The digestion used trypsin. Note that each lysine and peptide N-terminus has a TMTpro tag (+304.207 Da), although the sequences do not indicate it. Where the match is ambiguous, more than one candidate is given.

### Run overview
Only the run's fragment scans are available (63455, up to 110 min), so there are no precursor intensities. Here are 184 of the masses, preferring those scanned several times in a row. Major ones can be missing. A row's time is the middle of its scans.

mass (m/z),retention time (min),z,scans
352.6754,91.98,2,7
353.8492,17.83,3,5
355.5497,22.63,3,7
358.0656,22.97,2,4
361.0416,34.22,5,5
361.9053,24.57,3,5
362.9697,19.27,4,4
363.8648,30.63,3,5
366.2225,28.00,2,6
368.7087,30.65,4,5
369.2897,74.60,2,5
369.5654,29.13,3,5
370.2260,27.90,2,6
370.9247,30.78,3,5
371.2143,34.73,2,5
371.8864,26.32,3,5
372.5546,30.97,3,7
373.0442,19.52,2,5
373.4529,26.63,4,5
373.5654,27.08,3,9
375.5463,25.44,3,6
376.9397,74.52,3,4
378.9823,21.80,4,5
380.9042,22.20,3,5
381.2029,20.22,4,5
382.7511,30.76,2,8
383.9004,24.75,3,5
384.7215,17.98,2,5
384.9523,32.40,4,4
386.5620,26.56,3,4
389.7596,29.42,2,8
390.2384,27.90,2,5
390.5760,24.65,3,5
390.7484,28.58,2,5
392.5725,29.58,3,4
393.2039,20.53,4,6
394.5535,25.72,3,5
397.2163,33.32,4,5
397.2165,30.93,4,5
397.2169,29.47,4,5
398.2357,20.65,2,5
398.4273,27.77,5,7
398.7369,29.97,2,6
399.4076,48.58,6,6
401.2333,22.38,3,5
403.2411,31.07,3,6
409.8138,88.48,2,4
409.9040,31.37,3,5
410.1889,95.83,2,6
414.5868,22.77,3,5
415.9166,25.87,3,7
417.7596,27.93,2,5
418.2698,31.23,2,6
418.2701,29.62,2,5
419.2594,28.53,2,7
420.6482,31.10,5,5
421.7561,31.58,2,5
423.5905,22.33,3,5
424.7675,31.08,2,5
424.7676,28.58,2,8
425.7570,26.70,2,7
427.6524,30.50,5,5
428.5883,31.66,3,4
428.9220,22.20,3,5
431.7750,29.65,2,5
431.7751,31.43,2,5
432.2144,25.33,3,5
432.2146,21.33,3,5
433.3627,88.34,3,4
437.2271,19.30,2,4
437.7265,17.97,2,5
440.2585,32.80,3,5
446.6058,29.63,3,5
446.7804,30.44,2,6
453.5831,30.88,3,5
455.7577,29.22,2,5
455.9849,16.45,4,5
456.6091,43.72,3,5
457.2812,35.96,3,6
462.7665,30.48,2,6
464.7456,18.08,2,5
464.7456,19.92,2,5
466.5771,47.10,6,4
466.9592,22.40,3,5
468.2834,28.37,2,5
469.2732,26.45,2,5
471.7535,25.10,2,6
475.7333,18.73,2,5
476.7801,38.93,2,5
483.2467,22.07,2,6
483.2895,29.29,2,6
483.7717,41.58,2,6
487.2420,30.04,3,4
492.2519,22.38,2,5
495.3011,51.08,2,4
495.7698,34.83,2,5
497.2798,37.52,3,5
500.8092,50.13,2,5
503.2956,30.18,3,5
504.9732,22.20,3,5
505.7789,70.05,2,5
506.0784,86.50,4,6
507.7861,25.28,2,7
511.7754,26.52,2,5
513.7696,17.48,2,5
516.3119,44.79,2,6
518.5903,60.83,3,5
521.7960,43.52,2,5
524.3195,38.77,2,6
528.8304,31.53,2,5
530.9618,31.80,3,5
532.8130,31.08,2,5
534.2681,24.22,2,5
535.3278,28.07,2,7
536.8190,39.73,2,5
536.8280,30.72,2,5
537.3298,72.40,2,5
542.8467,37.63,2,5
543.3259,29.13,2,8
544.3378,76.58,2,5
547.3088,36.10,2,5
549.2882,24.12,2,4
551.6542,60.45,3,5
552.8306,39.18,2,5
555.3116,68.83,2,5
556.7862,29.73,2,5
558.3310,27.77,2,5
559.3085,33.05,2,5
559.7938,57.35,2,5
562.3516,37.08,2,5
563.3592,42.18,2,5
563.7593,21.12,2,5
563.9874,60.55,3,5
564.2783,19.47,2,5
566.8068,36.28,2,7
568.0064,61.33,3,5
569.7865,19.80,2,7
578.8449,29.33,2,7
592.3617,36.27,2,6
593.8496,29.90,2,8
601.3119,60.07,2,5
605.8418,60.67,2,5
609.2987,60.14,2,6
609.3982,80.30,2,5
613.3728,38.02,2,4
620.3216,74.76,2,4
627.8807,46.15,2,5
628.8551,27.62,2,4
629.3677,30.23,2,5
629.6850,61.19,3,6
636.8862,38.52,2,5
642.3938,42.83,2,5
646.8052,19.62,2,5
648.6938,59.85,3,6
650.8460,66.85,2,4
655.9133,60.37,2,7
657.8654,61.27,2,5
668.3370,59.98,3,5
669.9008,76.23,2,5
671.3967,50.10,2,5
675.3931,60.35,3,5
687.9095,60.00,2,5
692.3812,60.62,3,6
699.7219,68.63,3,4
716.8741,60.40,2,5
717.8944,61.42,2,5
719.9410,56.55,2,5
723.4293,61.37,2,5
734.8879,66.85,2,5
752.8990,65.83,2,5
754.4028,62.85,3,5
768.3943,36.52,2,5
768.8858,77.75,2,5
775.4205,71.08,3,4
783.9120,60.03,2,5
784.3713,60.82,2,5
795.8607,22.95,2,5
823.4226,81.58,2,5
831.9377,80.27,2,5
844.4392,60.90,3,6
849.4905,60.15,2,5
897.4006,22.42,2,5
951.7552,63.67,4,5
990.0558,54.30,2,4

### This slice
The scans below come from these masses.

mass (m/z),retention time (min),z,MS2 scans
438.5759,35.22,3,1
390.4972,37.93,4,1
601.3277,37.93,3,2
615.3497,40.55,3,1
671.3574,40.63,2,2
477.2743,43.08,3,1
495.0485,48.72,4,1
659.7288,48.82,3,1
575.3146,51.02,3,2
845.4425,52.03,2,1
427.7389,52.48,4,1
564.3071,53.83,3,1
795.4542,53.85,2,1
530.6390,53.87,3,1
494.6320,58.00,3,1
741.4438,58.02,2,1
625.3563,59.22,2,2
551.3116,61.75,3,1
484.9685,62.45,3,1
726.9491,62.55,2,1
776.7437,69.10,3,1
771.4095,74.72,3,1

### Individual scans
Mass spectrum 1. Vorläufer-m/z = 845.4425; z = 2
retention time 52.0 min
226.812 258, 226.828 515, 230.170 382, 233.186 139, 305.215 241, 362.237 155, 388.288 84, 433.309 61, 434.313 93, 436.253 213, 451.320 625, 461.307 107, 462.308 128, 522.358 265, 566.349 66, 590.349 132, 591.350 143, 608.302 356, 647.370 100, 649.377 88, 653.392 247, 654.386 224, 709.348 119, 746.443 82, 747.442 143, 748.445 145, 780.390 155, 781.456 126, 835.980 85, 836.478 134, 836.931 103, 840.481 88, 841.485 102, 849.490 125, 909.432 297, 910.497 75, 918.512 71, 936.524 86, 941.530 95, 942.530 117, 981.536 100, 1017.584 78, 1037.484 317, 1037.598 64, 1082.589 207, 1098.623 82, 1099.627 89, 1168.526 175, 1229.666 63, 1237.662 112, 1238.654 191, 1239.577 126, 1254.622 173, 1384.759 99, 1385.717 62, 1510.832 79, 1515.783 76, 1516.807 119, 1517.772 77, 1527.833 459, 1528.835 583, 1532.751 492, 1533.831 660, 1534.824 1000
Match: MGDTAEQMAK
Confidence: almost certain, 99%
Lower-ranked matches: none found
Marked peaks: 305.215 (intact tag) | 433.309 (y1-H2O) | 436.253 (b1) | 451.320 (y1) | 522.358 (y2) | 608.302 (b3) | 653.392 (y3) | 709.348 (b4) | 780.390 (b5) | 781.456 (y4) | 836.931 (precursor-NH3++) | 909.432 (b6) | 910.497 (y5) | 981.536 (y6) | 1037.484 (b7) | 1082.589 (y7) | 1168.526 (b8) | 1239.577 (b9) | 1254.622 (y9)

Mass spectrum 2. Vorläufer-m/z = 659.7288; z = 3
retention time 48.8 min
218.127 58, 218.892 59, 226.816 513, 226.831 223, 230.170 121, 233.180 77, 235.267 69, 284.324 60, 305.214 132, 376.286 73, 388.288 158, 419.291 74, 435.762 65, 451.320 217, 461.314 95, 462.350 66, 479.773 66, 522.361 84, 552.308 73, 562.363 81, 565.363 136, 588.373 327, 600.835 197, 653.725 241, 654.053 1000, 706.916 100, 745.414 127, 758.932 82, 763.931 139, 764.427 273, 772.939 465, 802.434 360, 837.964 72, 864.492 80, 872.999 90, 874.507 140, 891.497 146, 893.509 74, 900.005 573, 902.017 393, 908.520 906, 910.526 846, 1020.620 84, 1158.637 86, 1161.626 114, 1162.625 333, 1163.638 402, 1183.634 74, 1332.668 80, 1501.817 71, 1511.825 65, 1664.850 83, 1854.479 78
Match: REPDRIEIVNK
Confidence: almost certain, 99%
Lower-ranked matches: none found
Marked peaks: 305.214 (intact tag) | 451.320 (y1) | 461.314 (b1) | 479.773 (b5++) | 562.363 (a2) | 565.363 (y2) | 588.373 (y7++) | 600.835 (b7++) | 653.725 (precursor-H2O+++) | 654.053 (precursor-NH3+++) | 706.916 (b9++) | 758.932 (y10++) | 763.931 (b10++) | 802.434 (b4) | 1183.634 (b7-NH3)

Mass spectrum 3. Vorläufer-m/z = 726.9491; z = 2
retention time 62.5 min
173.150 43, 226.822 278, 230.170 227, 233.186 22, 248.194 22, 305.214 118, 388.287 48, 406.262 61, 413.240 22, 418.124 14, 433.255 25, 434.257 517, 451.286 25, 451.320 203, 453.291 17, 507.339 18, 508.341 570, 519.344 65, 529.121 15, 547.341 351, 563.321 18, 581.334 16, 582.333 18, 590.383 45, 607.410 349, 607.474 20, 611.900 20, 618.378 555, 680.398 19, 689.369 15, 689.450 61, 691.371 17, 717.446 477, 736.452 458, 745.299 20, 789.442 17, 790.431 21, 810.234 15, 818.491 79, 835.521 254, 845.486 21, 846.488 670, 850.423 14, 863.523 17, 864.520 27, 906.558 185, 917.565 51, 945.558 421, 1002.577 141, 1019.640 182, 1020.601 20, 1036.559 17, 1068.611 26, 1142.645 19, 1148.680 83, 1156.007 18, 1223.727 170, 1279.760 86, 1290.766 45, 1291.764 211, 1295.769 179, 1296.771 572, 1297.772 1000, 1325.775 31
Match: ELAVEVGK
Confidence: almost certain, 99%
Lower-ranked matches: none found
Marked peaks: 305.214 (intact tag) | 406.262 (a1) | 413.240 (LAVE internal) | 434.257 (b1) | 451.320 (y1) | 508.341 (y2) | 519.344 (a2) | 547.341 (b2) | 590.383 (a3) | 607.410 (y3) | 618.378 (b3) | 689.450 (a4) | 717.446 (b4) | 736.452 (y4) | 818.491 (y5-NH3) | 835.521 (y5) | 846.488 (b5) | 906.558 (y6) | 917.565 (a6) | 945.558 (b6) | 1002.577 (b7) | 1019.640 (y7)

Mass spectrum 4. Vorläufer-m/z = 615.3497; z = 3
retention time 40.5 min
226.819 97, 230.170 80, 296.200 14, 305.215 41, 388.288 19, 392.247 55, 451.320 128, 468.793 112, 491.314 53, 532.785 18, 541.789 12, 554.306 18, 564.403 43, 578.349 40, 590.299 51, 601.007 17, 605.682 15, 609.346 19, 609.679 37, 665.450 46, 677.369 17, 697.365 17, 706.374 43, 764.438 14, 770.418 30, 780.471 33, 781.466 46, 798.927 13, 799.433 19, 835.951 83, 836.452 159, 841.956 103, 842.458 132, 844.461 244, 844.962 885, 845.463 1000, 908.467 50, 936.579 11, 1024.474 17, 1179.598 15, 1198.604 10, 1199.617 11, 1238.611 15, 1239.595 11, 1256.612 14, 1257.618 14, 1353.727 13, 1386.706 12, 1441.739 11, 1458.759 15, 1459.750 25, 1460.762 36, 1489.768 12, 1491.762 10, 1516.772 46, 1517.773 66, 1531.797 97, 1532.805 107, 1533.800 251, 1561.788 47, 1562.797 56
Match: SVSQSDRDTLK
Confidence: almost certain, 99%
Lower-ranked matches: none found
Marked peaks: 305.215 (intact tag) | 392.247 (b1) | 451.320 (y1) | 468.793 (y5++) | 491.314 (b2) | 532.785 (b7++) | 564.403 (y2) | 578.349 (b3) | 590.299 (b8++) | 609.346 (precursor-H2O+++) | 609.679 (precursor-NH3+++) | 665.450 (y3) | 677.369 (y9++) | 697.365 (b10++) | 780.471 (y4) | 908.467 (b6) | 936.579 (y5) | 1179.598 (b8) | 1353.727 (y9)

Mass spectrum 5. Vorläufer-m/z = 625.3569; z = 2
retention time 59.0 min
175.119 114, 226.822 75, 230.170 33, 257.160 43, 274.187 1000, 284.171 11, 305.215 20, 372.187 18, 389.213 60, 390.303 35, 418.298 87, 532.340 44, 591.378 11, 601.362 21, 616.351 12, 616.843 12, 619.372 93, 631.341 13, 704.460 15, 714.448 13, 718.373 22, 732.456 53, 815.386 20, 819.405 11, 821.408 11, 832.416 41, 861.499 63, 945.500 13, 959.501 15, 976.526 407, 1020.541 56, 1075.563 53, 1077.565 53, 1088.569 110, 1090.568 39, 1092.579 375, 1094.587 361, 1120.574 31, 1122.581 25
Match: LNSLEDVR
Confidence: almost certain, 99%
Lower-ranked matches: none found
Marked peaks: 175.119 (y1) | 257.160 (y2-NH3) | 274.187 (y2) | 305.215 (intact tag) | 372.187 (y3-NH3) | 389.213 (y3) | 390.303 (a1) | 418.298 (b1) | 532.340 (b2) | 591.378 (a3) | 601.362 (b3-H2O) | 616.351 (precursor-H2O++) | 616.843 (precursor-NH3++) | 619.372 (b3) | 631.341 (y5) | 704.460 (a4) | 714.448 (b4-H2O) | 718.373 (y6) | 732.456 (b4) | 815.386 (y7-NH3) | 832.416 (y7) | 861.499 (b5) | 959.501 (b6-NH3) | 976.526 (b6)

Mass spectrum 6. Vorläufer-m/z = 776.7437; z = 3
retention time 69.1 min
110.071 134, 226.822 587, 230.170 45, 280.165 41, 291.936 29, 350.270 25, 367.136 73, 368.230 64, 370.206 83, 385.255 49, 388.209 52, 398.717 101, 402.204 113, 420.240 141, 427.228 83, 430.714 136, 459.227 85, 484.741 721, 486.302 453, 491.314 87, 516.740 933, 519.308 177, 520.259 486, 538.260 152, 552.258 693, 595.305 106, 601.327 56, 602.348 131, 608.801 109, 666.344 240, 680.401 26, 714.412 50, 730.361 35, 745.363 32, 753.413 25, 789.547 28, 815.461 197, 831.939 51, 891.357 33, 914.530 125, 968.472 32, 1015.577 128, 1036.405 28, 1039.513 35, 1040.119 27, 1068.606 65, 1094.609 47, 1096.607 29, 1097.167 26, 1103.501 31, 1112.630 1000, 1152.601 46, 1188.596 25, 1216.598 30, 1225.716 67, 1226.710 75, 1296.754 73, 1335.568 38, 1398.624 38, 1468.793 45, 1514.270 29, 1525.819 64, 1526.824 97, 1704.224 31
Match: DVM[+15.9949]HGGDALPTVTLDTPIR
Confidence: almost certain, 99%
Lower-ranked matches: none found
Marked peaks: 110.071 (immonium H) | 367.136 (HGGD internal) | 368.230 (y3-NH3) | 385.255 (y3) | 402.204 (b4++) | 420.240 (b1) | 430.714 (b5++) | 459.227 (b6++) | 486.302 (y4) | 491.314 (a2) | 516.740 (b7++) | 519.308 (b2) | 552.258 (b8++) | 601.327 (y5) | 602.348 (b3-CH4SO) | 608.801 (b9++) | 666.344 (b3) | 714.412 (y6) | 815.461 (y7) | 831.939 (y16++) | 914.530 (y8) | 968.472 (b7-CH4SO) | 1015.577 (y9) | 1039.513 (b8-CH4SO) | 1094.609 (y10-H2O) | 1103.501 (b8) | 1112.630 (y10) | 1152.601 (b9-CH4SO) | 1188.596 (a9) | 1216.598 (b9) | 1225.716 (y11) | 1226.710 (y11 isotope) | 1296.754 (y12) | 1468.793 (y14) | 1525.819 (y15) | 1526.824 (y15 isotope)

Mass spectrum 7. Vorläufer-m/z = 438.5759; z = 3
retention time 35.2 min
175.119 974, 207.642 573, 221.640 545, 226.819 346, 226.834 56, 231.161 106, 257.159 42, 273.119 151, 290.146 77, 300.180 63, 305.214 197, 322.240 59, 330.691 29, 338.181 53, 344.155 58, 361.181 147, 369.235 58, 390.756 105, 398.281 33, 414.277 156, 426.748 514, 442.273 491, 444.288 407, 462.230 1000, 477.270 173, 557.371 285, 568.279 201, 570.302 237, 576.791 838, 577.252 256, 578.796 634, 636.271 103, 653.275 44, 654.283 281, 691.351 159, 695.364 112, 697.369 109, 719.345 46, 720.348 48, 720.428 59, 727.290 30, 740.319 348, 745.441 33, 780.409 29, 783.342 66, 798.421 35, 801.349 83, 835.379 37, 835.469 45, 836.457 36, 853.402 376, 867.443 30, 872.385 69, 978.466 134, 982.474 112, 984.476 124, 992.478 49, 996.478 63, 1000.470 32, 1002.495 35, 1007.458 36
Match: RLYDTADR
Confidence: almost certain, 99%
Lower-ranked matches: none found
Marked peaks: 175.119 (y1) | 231.161 (b1++) | 273.119 (y2-NH3) | 290.146 (y2) | 305.214 (intact tag) | 344.155 (y3-NH3) | 361.181 (y3) | 369.235 (b3++) | 426.748 (b4++) | 462.230 (y4) | 477.270 (b5++) | 557.371 (b2-NH3) | 570.302 (b7++) | 577.252 (y5) | 720.428 (b3-NH3) | 740.319 (y6) | 835.469 (b4-NH3) | 853.402 (y7)

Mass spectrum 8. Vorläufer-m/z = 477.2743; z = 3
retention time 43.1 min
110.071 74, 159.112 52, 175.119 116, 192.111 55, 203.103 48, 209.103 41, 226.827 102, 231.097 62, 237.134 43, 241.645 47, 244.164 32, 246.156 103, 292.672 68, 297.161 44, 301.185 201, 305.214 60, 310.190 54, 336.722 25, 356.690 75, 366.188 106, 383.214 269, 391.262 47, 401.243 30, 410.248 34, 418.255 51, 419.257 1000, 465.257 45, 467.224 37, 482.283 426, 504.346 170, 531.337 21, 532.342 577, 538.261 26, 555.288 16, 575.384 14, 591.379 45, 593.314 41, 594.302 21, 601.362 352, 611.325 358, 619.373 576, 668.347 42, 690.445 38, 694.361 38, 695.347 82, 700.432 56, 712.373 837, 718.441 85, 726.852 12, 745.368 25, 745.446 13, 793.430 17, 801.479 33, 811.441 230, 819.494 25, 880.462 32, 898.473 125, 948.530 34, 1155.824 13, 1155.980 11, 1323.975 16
Match: NISVTEVHAR
Confidence: almost certain, 99%
Lower-ranked matches: none found
Marked peaks: 110.071 (immonium H) | 175.119 (y1) | 192.111 (y3++) | 203.103 (TE-CO internal) | 209.103 (HA internal) | 231.097 (TE internal) | 237.134 (VH internal) | 241.645 (y4++) | 246.156 (y2) | 297.161 (y5-H2O++) | 305.214 (intact tag) | 356.690 (y6++) | 366.188 (y3-NH3) | 383.214 (y3) | 391.262 (a1) | 419.257 (b1) | 465.257 (y4-NH3) | 467.224 (TEVH internal) | 482.283 (y4) | 504.346 (a2) | 532.342 (b2) | 591.379 (a3) | 593.314 (y5-H2O) | 594.302 (y5-NH3) | 601.362 (b3-H2O) | 611.325 (y5) | 619.373 (b3) | 690.445 (a4) | 694.361 (y6-H2O) | 695.347 (y6-NH3) | 700.432 (b4-H2O) | 712.373 (y6) | 718.441 (b4) | 793.430 (y7-H2O) | 801.479 (b5-H2O) | 811.441 (y7) | 819.494 (b5) | 880.462 (y8-H2O) | 898.473 (y8) | 948.530 (b6)

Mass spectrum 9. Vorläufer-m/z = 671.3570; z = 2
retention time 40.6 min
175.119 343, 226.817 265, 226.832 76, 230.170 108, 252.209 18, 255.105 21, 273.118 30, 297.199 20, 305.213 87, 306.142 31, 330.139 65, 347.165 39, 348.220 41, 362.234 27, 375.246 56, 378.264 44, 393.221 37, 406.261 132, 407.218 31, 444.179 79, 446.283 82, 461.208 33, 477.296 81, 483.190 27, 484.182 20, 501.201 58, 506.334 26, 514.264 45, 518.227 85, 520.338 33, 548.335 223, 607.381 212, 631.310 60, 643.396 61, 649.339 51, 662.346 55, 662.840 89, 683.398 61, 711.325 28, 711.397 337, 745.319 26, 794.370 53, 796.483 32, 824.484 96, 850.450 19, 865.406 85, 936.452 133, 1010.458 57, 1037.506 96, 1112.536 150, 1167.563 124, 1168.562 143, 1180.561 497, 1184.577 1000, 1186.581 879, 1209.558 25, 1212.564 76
Match: TAAYIGNGDR
Confidence: almost certain, 99%
Lower-ranked matches: none found
Marked peaks: 175.119 (y1) | 273.118 (y2-NH3) | 305.213 (intact tag) | 306.142 (AAY internal) | 330.139 (y3-NH3) | 347.165 (y3) | 378.264 (a1) | 406.261 (b1) | 444.179 (y4-NH3) | 461.208 (y4) | 477.296 (b2) | 501.201 (y5-NH3) | 518.227 (y5) | 520.338 (a3) | 548.335 (b3) | 631.310 (y6) | 662.346 (precursor-H2O++) | 662.840 (precursor-NH3++) | 683.398 (a4) | 711.397 (b4) | 794.370 (y7) | 796.483 (a5) | 824.484 (b5) | 865.406 (y8) | 936.452 (y9)

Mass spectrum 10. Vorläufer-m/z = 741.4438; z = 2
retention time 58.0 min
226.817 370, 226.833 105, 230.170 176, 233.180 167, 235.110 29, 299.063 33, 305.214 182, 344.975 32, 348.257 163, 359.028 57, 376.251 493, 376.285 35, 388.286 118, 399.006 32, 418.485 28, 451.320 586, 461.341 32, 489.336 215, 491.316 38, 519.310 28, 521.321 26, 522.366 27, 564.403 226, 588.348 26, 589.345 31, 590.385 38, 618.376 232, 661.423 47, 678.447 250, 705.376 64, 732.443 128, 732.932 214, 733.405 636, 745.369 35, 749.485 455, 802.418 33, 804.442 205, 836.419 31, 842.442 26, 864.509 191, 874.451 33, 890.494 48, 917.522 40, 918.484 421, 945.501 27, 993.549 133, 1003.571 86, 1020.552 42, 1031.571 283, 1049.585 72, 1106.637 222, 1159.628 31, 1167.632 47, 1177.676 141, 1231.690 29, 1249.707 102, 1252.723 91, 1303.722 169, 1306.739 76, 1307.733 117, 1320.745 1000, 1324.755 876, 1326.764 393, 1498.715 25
Match: ALEDANLK
Confidence: almost certain, 99%
Lower-ranked matches: none found
Marked peaks: 305.214 (intact tag) | 348.257 (a1) | 376.251 (b1) | 451.320 (y1) | 461.341 (a2) | 489.336 (b2) | 564.403 (y2) | 590.385 (a3) | 618.376 (b3) | 661.423 (y3-NH3) | 678.447 (y3) | 732.443 (precursor-H2O++) | 732.932 (precursor-NH3++) | 733.405 (b4) | 749.485 (y4) | 804.442 (b5) | 864.509 (y5) | 890.494 (a6) | 918.484 (b6) | 993.549 (y6) | 1003.571 (a7) | 1031.571 (b7) | 1106.637 (y7)

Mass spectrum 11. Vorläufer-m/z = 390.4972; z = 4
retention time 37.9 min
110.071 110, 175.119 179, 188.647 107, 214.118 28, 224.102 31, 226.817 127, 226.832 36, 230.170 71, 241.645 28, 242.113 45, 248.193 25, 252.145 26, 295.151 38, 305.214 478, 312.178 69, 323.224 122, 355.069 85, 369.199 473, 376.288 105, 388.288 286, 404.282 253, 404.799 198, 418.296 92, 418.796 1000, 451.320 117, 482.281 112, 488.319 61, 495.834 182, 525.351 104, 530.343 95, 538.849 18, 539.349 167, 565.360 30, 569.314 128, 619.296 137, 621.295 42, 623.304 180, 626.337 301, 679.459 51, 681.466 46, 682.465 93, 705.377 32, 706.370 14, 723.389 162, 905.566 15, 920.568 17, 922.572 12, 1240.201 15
Match: VKPGSLGHR
Confidence: almost certain, 99%
Lower-ranked matches: none found
Marked peaks: 110.071 (immonium H) | 175.119 (y1) | 224.102 (PGS-H2O internal) | 241.645 (y4++) | 242.113 (PGS internal) | 295.151 (y2-NH3) | 305.214 (intact tag) | 312.178 (y2) | 369.199 (y3) | 376.288 (a1) | 404.282 (b1) | 418.796 (b2++) | 482.281 (y4) | 495.834 (b4++) | 530.343 (b5-H2O++) | 539.349 (b5++) | 569.314 (y5) | 626.337 (y6) | 705.377 (y7-H2O) | 723.389 (y7)

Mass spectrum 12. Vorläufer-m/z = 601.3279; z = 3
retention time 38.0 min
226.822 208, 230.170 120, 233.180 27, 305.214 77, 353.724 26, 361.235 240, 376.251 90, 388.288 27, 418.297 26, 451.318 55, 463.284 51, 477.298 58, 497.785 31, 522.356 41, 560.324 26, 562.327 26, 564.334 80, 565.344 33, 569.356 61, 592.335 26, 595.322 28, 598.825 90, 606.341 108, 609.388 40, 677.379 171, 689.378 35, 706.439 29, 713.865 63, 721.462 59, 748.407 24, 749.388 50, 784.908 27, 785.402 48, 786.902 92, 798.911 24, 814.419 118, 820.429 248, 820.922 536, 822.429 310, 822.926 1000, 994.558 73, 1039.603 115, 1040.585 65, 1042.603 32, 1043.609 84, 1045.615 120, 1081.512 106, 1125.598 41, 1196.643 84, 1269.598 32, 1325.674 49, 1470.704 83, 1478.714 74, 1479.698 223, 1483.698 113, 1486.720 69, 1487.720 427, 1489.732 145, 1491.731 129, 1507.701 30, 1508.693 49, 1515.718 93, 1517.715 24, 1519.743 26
Match: ATEAMSADNKR
Confidence: almost certain, 99%
Lower-ranked matches: none found
Marked peaks: 305.214 (intact tag) | 361.235 (y3++) | 376.251 (b1) | 477.298 (b2) | 497.785 (y6++) | 595.322 (precursor-H2O+++) | 598.825 (y8++) | 606.341 (b3) | 677.379 (b4) | 713.865 (y10++) | 721.462 (y3) | 994.558 (y6) | 1081.512 (b8) | 1125.598 (y7) | 1196.643 (y8) | 1325.674 (y9)

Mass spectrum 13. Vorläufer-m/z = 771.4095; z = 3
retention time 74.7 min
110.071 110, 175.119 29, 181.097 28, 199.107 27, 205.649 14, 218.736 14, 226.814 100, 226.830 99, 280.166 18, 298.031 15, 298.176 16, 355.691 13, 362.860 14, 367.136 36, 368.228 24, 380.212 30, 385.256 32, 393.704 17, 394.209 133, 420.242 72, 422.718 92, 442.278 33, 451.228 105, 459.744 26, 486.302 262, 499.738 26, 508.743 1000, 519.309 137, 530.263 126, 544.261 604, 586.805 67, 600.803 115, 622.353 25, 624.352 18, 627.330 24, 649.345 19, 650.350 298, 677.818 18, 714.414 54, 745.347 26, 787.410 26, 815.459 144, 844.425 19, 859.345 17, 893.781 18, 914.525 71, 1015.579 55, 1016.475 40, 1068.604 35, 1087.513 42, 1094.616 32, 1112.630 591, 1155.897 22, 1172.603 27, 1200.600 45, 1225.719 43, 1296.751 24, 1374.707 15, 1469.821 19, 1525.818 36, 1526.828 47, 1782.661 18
Against scan 6, this peptide measures about 16.00 Da lighter. Recurring here: that scan's y6, y7, y8, y9, y10, y11, y12 and y15. Shifted by that mass, divided by the ion's charge: that scan's b3 to 650.350, b4++ to 394.209, b5++ to 422.718, b6++ to 451.228, b7++ to 508.743.
Match: DVMHGGDALPTVTLDTPIR
Confidence: almost certain, 99%
Lower-ranked matches: none found
Marked peaks: 110.071 (immonium H) | 175.119 (y1) | 181.097 (PT-H2O internal) | 199.107 (PT internal) | 280.166 (PTV-H2O internal) | 298.176 (PTV internal) | 367.136 (HGGD internal) | 368.228 (y3-NH3) | 385.256 (y3) | 394.209 (b4++) | 420.242 (b1) | 422.718 (b5++) | 451.228 (b6++) | 486.302 (y4) | 499.738 (b7-H2O++) | 508.743 (b7++) | 519.309 (b2) | 544.261 (b8++) | 600.803 (b9++) | 622.353 (a3) | 627.330 (PTVTLD internal) | 650.350 (b3) | 714.414 (y6) | 787.410 (b4) | 815.459 (y7) | 844.425 (b5) | 914.525 (y8) | 1015.579 (y9) | 1016.475 (b7) | 1087.513 (b8) | 1094.616 (y10-H2O) | 1112.630 (y10) | 1172.603 (a9) | 1200.600 (b9) | 1225.719 (y11) | 1296.751 (y12) | 1525.818 (y15) | 1526.828 (y15 isotope)

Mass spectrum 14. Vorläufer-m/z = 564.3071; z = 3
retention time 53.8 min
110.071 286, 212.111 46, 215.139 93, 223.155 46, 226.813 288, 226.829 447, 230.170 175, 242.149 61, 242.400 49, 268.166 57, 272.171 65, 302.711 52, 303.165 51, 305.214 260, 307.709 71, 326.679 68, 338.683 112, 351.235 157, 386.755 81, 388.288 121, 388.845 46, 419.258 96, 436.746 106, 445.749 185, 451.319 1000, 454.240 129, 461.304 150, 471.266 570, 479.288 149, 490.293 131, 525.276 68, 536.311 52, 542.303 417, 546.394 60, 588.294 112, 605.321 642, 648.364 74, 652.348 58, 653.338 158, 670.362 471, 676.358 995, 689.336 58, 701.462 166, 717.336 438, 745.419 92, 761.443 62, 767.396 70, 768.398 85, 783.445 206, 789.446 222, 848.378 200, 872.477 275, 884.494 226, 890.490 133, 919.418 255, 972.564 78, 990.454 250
Match: none found

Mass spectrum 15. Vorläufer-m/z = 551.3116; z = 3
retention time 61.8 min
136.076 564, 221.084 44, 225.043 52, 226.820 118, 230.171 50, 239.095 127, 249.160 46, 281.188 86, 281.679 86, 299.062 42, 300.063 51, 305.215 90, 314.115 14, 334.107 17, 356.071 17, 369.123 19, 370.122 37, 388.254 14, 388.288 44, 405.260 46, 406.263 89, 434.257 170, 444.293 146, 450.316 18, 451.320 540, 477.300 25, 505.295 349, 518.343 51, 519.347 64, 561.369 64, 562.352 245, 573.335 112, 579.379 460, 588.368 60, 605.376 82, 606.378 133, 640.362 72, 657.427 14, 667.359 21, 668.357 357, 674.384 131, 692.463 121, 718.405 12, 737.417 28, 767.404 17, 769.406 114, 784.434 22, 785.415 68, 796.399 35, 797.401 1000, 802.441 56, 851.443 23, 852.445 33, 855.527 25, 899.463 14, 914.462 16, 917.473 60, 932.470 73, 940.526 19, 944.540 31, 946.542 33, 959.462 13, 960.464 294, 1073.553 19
Match: EAYEYLQK
Confidence: almost certain, 99%
Lower-ranked matches: none found
Marked peaks: 136.076 (immonium Y) | 281.679 (y2-NH3++) | 305.215 (intact tag) | 406.263 (a1) | 434.257 (b1) | 451.320 (y1) | 477.300 (a2) | 505.295 (b2) | 561.369 (y2-H2O) | 562.352 (y2-NH3) | 579.379 (y2) | 640.362 (a3) | 668.357 (b3) | 692.463 (y3) | 769.406 (a4) | 797.401 (b4) | 855.527 (y4) | 932.470 (a5) | 960.464 (b5) | 1073.553 (b6)

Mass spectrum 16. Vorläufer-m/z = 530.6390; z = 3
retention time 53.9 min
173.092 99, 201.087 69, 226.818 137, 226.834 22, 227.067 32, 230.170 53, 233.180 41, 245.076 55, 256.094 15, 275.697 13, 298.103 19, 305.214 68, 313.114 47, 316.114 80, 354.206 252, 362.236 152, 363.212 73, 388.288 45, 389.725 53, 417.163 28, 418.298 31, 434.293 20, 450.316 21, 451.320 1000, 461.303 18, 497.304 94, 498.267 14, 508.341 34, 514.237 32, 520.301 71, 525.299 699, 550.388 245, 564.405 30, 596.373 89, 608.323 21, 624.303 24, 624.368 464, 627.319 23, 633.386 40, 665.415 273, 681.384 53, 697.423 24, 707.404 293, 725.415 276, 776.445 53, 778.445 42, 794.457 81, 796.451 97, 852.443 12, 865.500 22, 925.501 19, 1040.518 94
Match: GYVTAEDVK
Confidence: almost certain, 99%
Lower-ranked matches: none found
Marked peaks: 173.092 (TA internal) | 201.087 (AE internal) | 227.067 (ED-H2O internal) | 245.076 (ED internal) | 275.697 (y2++) | 298.103 (AED-H2O internal) | 305.214 (intact tag) | 316.114 (AED internal) | 362.236 (b1) | 417.163 (TAED internal) | 434.293 (y1-NH3) | 451.320 (y1) | 497.304 (a2) | 525.299 (b2) | 550.388 (y2) | 596.373 (a3) | 624.368 (b3) | 665.415 (y3) | 697.423 (a4) | 707.404 (b4-H2O) | 725.415 (b4) | 776.445 (y4-H2O) | 778.445 (b5-H2O) | 794.457 (y4) | 796.451 (b5) | 865.500 (y5) | 925.501 (b6) | 1040.518 (b7)
Likely also present: DSTMIIISHDR/3 at m/z 531.29, with 514.237 (y4) | 608.323 (b3) | 627.319 (y5) | 852.443 (b5)

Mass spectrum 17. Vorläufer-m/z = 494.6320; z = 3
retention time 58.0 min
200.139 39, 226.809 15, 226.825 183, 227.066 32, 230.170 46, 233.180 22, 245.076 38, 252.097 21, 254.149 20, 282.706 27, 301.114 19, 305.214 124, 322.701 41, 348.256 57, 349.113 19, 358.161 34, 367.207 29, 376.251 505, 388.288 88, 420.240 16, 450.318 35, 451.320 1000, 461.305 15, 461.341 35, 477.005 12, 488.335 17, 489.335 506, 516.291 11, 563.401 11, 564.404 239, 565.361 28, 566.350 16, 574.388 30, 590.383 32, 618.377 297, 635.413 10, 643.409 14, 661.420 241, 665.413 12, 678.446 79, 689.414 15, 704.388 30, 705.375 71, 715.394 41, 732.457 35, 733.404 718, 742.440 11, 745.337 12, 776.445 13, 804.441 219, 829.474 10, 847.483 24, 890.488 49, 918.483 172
The same neutral mass as scan 10, in a different charge state and at about the same time. The peaks in common include that scan's b2, b3, b4, b5, b6, y1, y2 and y3.
Match: ALEDANLK
Confidence: almost certain, 99%
Lower-ranked matches: none found
Marked peaks: 227.066 (ED-H2O internal) | 245.076 (ED internal) | 282.706 (y2++) | 301.114 (DAN internal) | 305.214 (intact tag) | 348.256 (a1) | 358.161 (LED internal) | 376.251 (b1) | 451.320 (y1) | 461.341 (a2) | 489.335 (b2) | 564.404 (y2) | 590.383 (a3) | 618.377 (b3) | 661.420 (y3-NH3) | 678.446 (y3) | 715.394 (b4-H2O) | 732.457 (y4-NH3) | 733.404 (b4) | 776.445 (a5) | 804.441 (b5) | 847.483 (y5-NH3) | 890.488 (a6) | 918.483 (b6)

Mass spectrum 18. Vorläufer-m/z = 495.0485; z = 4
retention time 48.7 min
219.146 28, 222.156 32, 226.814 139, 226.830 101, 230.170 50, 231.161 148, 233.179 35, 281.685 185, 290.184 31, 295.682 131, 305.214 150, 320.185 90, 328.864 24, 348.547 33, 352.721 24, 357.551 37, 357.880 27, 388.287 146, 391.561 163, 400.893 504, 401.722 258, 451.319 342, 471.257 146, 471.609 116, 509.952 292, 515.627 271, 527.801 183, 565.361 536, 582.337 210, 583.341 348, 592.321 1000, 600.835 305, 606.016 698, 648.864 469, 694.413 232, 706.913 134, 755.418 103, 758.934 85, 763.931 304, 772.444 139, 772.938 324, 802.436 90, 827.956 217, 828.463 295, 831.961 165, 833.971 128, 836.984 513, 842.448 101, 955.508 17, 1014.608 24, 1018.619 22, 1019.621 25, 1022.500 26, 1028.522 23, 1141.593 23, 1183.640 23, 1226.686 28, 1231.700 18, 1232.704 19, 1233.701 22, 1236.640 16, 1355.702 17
The same neutral mass as scan 2, in a different charge state and at about the same time. Recurring here: that scan's b4, b7++, b9++, b10++, y1, y2 and y10++.
Match: REPDRIEIVNK
Confidence: almost certain, 99%
Lower-ranked matches: none found
Marked peaks: 231.161 (b1++) | 295.682 (b2++) | 305.214 (intact tag) | 320.185 (b5+++) | 357.880 (b6+++) | 400.893 (b7+++) | 401.722 (b4++) | 451.319 (y1) | 471.257 (b5-NH3++) | 471.609 (b9+++) | 527.801 (b6-NH3++) | 565.361 (y2) | 592.321 (b7-NH3++) | 600.835 (b7++) | 648.864 (b8-NH3++) | 694.413 (y9++) | 706.913 (b9++) | 755.418 (b10-NH3++) | 758.934 (y10++) | 763.931 (b10++) | 802.436 (b4) | 1183.640 (b7-NH3)

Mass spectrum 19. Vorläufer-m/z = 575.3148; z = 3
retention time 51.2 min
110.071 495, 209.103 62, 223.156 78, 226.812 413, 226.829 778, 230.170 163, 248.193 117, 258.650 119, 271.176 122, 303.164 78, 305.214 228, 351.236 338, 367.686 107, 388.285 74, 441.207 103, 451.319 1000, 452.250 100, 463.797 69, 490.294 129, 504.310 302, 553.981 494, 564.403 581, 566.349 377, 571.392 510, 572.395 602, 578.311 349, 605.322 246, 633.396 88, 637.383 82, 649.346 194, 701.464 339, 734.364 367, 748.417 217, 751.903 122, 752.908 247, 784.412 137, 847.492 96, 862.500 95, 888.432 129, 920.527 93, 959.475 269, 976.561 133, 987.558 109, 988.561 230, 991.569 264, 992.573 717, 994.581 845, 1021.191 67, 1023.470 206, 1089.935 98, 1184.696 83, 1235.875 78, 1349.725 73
Match: NADEM[+15.9949]AAHLK
Confidence: almost certain, 99%
Lower-ranked matches: none found
Marked peaks: 110.071 (immonium H) | 305.214 (intact tag) | 351.236 (y3++) | 451.319 (y1) | 490.294 (b2) | 553.981 (precursor-CH4SO+++) | 564.403 (y2) | 605.322 (b3) | 701.464 (y3) | 734.364 (b4) | 888.432 (b6-CH4SO) | 959.475 (b7-CH4SO) | 1023.470 (b7)

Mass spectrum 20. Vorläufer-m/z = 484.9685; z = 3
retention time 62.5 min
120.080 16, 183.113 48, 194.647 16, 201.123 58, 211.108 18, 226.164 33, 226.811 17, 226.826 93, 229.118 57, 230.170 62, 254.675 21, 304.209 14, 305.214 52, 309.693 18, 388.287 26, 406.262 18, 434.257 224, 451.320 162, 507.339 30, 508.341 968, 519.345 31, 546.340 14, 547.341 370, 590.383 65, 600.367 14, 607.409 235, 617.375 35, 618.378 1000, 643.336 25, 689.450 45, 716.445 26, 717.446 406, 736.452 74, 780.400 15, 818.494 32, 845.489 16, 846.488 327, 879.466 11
Same neutral mass as scan 3, in a different charge state and at about the same time. Shared peaks include that scan's b2, b3, b4, b5, y1, y2, y3 and y4.
Match: ELAVEVGK
Confidence: almost certain, 99%
Lower-ranked matches: none found
Marked peaks: 201.123 (VE-CO internal) | 211.108 (VE-H2O internal) | 226.164 (y1++) | 229.118 (VE internal) | 254.675 (y2++) | 304.209 (y3++) | 305.214 (intact tag) | 406.262 (a1) | 434.257 (b1) | 451.320 (y1) | 508.341 (y2) | 519.345 (a2) | 547.341 (b2) | 590.383 (a3) | 600.367 (b3-H2O) | 607.409 (y3) | 618.378 (b3) | 689.450 (a4) | 717.446 (b4) | 736.452 (y4) | 818.494 (y5-NH3) | 846.488 (b5)

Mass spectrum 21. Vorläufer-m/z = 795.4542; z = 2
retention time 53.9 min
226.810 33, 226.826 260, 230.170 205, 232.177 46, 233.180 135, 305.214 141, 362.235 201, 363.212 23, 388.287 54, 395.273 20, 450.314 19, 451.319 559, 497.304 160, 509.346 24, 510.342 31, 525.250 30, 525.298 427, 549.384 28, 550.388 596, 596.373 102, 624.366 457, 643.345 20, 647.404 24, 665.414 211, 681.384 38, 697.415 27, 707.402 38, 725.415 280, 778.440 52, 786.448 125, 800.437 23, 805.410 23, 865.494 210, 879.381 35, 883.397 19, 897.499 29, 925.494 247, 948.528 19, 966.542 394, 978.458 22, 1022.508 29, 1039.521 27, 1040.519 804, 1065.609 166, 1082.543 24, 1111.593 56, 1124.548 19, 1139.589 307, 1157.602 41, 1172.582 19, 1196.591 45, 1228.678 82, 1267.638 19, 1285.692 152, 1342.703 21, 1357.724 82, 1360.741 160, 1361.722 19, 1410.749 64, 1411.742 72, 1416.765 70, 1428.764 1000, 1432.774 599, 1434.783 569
The same neutral mass as scan 16, in a different charge state and at about the same time. The peaks in common include scan 16's b3, b4, b6, b7, y1, y2, y3 and y5.
Match: GYVTAEDVK
Confidence: almost certain, 99%
Lower-ranked matches: none found
Marked peaks: 305.214 (intact tag) | 362.235 (b1) | 451.319 (y1) | 497.304 (a2) | 525.298 (b2) | 550.388 (y2) | 596.373 (a3) | 624.366 (b3) | 647.404 (y3-H2O) | 665.414 (y3) | 697.415 (a4) | 707.402 (b4-H2O) | 725.415 (b4) | 778.440 (b5-H2O) | 786.448 (precursor-H2O++) | 865.494 (y5) | 897.499 (a6) | 925.494 (b6) | 948.528 (y6-H2O) | 966.542 (y6) | 1022.508 (b7-H2O) | 1040.519 (b7) | 1065.609 (y7) | 1111.593 (a8) | 1139.589 (b8) | 1228.678 (y8)

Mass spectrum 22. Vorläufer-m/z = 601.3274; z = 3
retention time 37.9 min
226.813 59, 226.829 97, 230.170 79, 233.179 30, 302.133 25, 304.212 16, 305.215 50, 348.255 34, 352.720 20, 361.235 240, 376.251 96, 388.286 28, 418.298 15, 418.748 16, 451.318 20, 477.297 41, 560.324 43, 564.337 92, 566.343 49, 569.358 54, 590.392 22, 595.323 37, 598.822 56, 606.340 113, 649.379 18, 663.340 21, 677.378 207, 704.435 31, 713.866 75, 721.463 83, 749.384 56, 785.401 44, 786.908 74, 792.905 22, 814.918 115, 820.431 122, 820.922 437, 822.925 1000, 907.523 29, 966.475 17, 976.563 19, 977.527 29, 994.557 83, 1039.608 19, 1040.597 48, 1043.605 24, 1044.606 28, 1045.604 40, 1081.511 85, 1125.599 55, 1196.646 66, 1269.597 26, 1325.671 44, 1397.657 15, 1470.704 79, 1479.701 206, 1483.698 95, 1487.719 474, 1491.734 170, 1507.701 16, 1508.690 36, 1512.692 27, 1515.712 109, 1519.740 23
The same precursor as scan 12 and at about the same time. Shared peaks include scan 12's y3, y3++, y6, y7, y8, y8++, y9 and y10++.
Match: ATEAMSADNKR
Confidence: almost certain, 99%
Lower-ranked matches: none found
Marked peaks: 302.133 (TEA internal) | 304.212 (y2++) | 305.215 (intact tag) | 348.255 (a1) | 352.720 (y3-NH3++) | 361.235 (y3++) | 376.251 (b1) | 418.748 (y4++) | 477.297 (b2) | 590.392 (y2-NH3) | 595.323 (precursor-H2O+++) | 598.822 (y8++) | 606.340 (b3) | 649.379 (a4) | 663.340 (y9++) | 677.378 (b4) | 704.435 (y3-NH3) | 713.866 (y10++) | 721.463 (y3) | 907.523 (y5) | 966.475 (b7) | 977.527 (y6-NH3) | 994.557 (y6) | 1081.511 (b8) | 1125.599 (y7) | 1196.646 (y8) | 1325.671 (y9)

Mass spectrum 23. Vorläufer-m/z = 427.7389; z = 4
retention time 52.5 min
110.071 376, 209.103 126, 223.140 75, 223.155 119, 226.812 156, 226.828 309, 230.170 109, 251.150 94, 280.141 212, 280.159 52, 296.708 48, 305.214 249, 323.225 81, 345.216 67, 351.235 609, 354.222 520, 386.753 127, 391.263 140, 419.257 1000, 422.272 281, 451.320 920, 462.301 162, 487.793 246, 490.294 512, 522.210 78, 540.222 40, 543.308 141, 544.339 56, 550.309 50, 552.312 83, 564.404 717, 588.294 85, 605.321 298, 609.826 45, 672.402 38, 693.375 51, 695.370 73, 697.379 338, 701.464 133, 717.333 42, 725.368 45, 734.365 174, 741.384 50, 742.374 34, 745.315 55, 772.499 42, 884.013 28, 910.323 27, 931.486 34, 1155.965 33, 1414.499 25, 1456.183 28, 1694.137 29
Against scan 19, this peptide measures about 16.00 Da lighter. Recurring here: scan 19's b2, b3, b4, y1, y2, y3 and y3++.
Match: NADEMAAHLK
Confidence: almost certain, 99%
Lower-ranked matches: none found
Marked peaks: 110.071 (immonium H) | 209.103 (AH internal) | 223.155 (HL-CO internal) | 251.150 (HL internal) | 280.141 (AAH internal) | 305.214 (intact tag) | 351.235 (y3++) | 386.753 (y4++) | 391.263 (a1) | 419.257 (b1) | 422.272 (y5++) | 451.320 (y1) | 462.301 (a2) | 487.793 (y6++) | 490.294 (b2) | 543.308 (y7-H2O++) | 552.312 (y7++) | 564.404 (y2) | 588.294 (b3-NH3) | 605.321 (b3) | 609.826 (y8++) | 701.464 (y3) | 717.333 (b4-NH3) | 734.365 (b4) | 772.499 (y4)

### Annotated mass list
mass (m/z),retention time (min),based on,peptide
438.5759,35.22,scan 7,RLYDTADR
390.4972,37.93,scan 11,VKPGSLGHR
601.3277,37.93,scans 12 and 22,ATEAMSADNKR
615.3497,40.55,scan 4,SVSQSDRDTLK
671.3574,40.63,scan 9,TAAYIGNGDR
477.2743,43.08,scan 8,NISVTEVHAR
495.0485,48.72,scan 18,REPDRIEIVNK
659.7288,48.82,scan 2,REPDRIEIVNK
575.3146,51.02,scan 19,NADEM[+15.9949]AAHLK
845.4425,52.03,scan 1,MGDTAEQMAK
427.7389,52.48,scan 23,NADEMAAHLK
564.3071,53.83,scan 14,unassigned
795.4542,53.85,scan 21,GYVTAEDVK
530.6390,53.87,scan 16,GYVTAEDVK
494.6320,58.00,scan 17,ALEDANLK
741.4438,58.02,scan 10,ALEDANLK
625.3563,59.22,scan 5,LNSLEDVR
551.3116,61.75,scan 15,EAYEYLQK
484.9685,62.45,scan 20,ELAVEVGK
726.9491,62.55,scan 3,ELAVEVGK
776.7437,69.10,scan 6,DVM[+15.9949]HGGDALPTVTLDTPIR
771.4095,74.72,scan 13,DVMHGGDALPTVTLDTPIR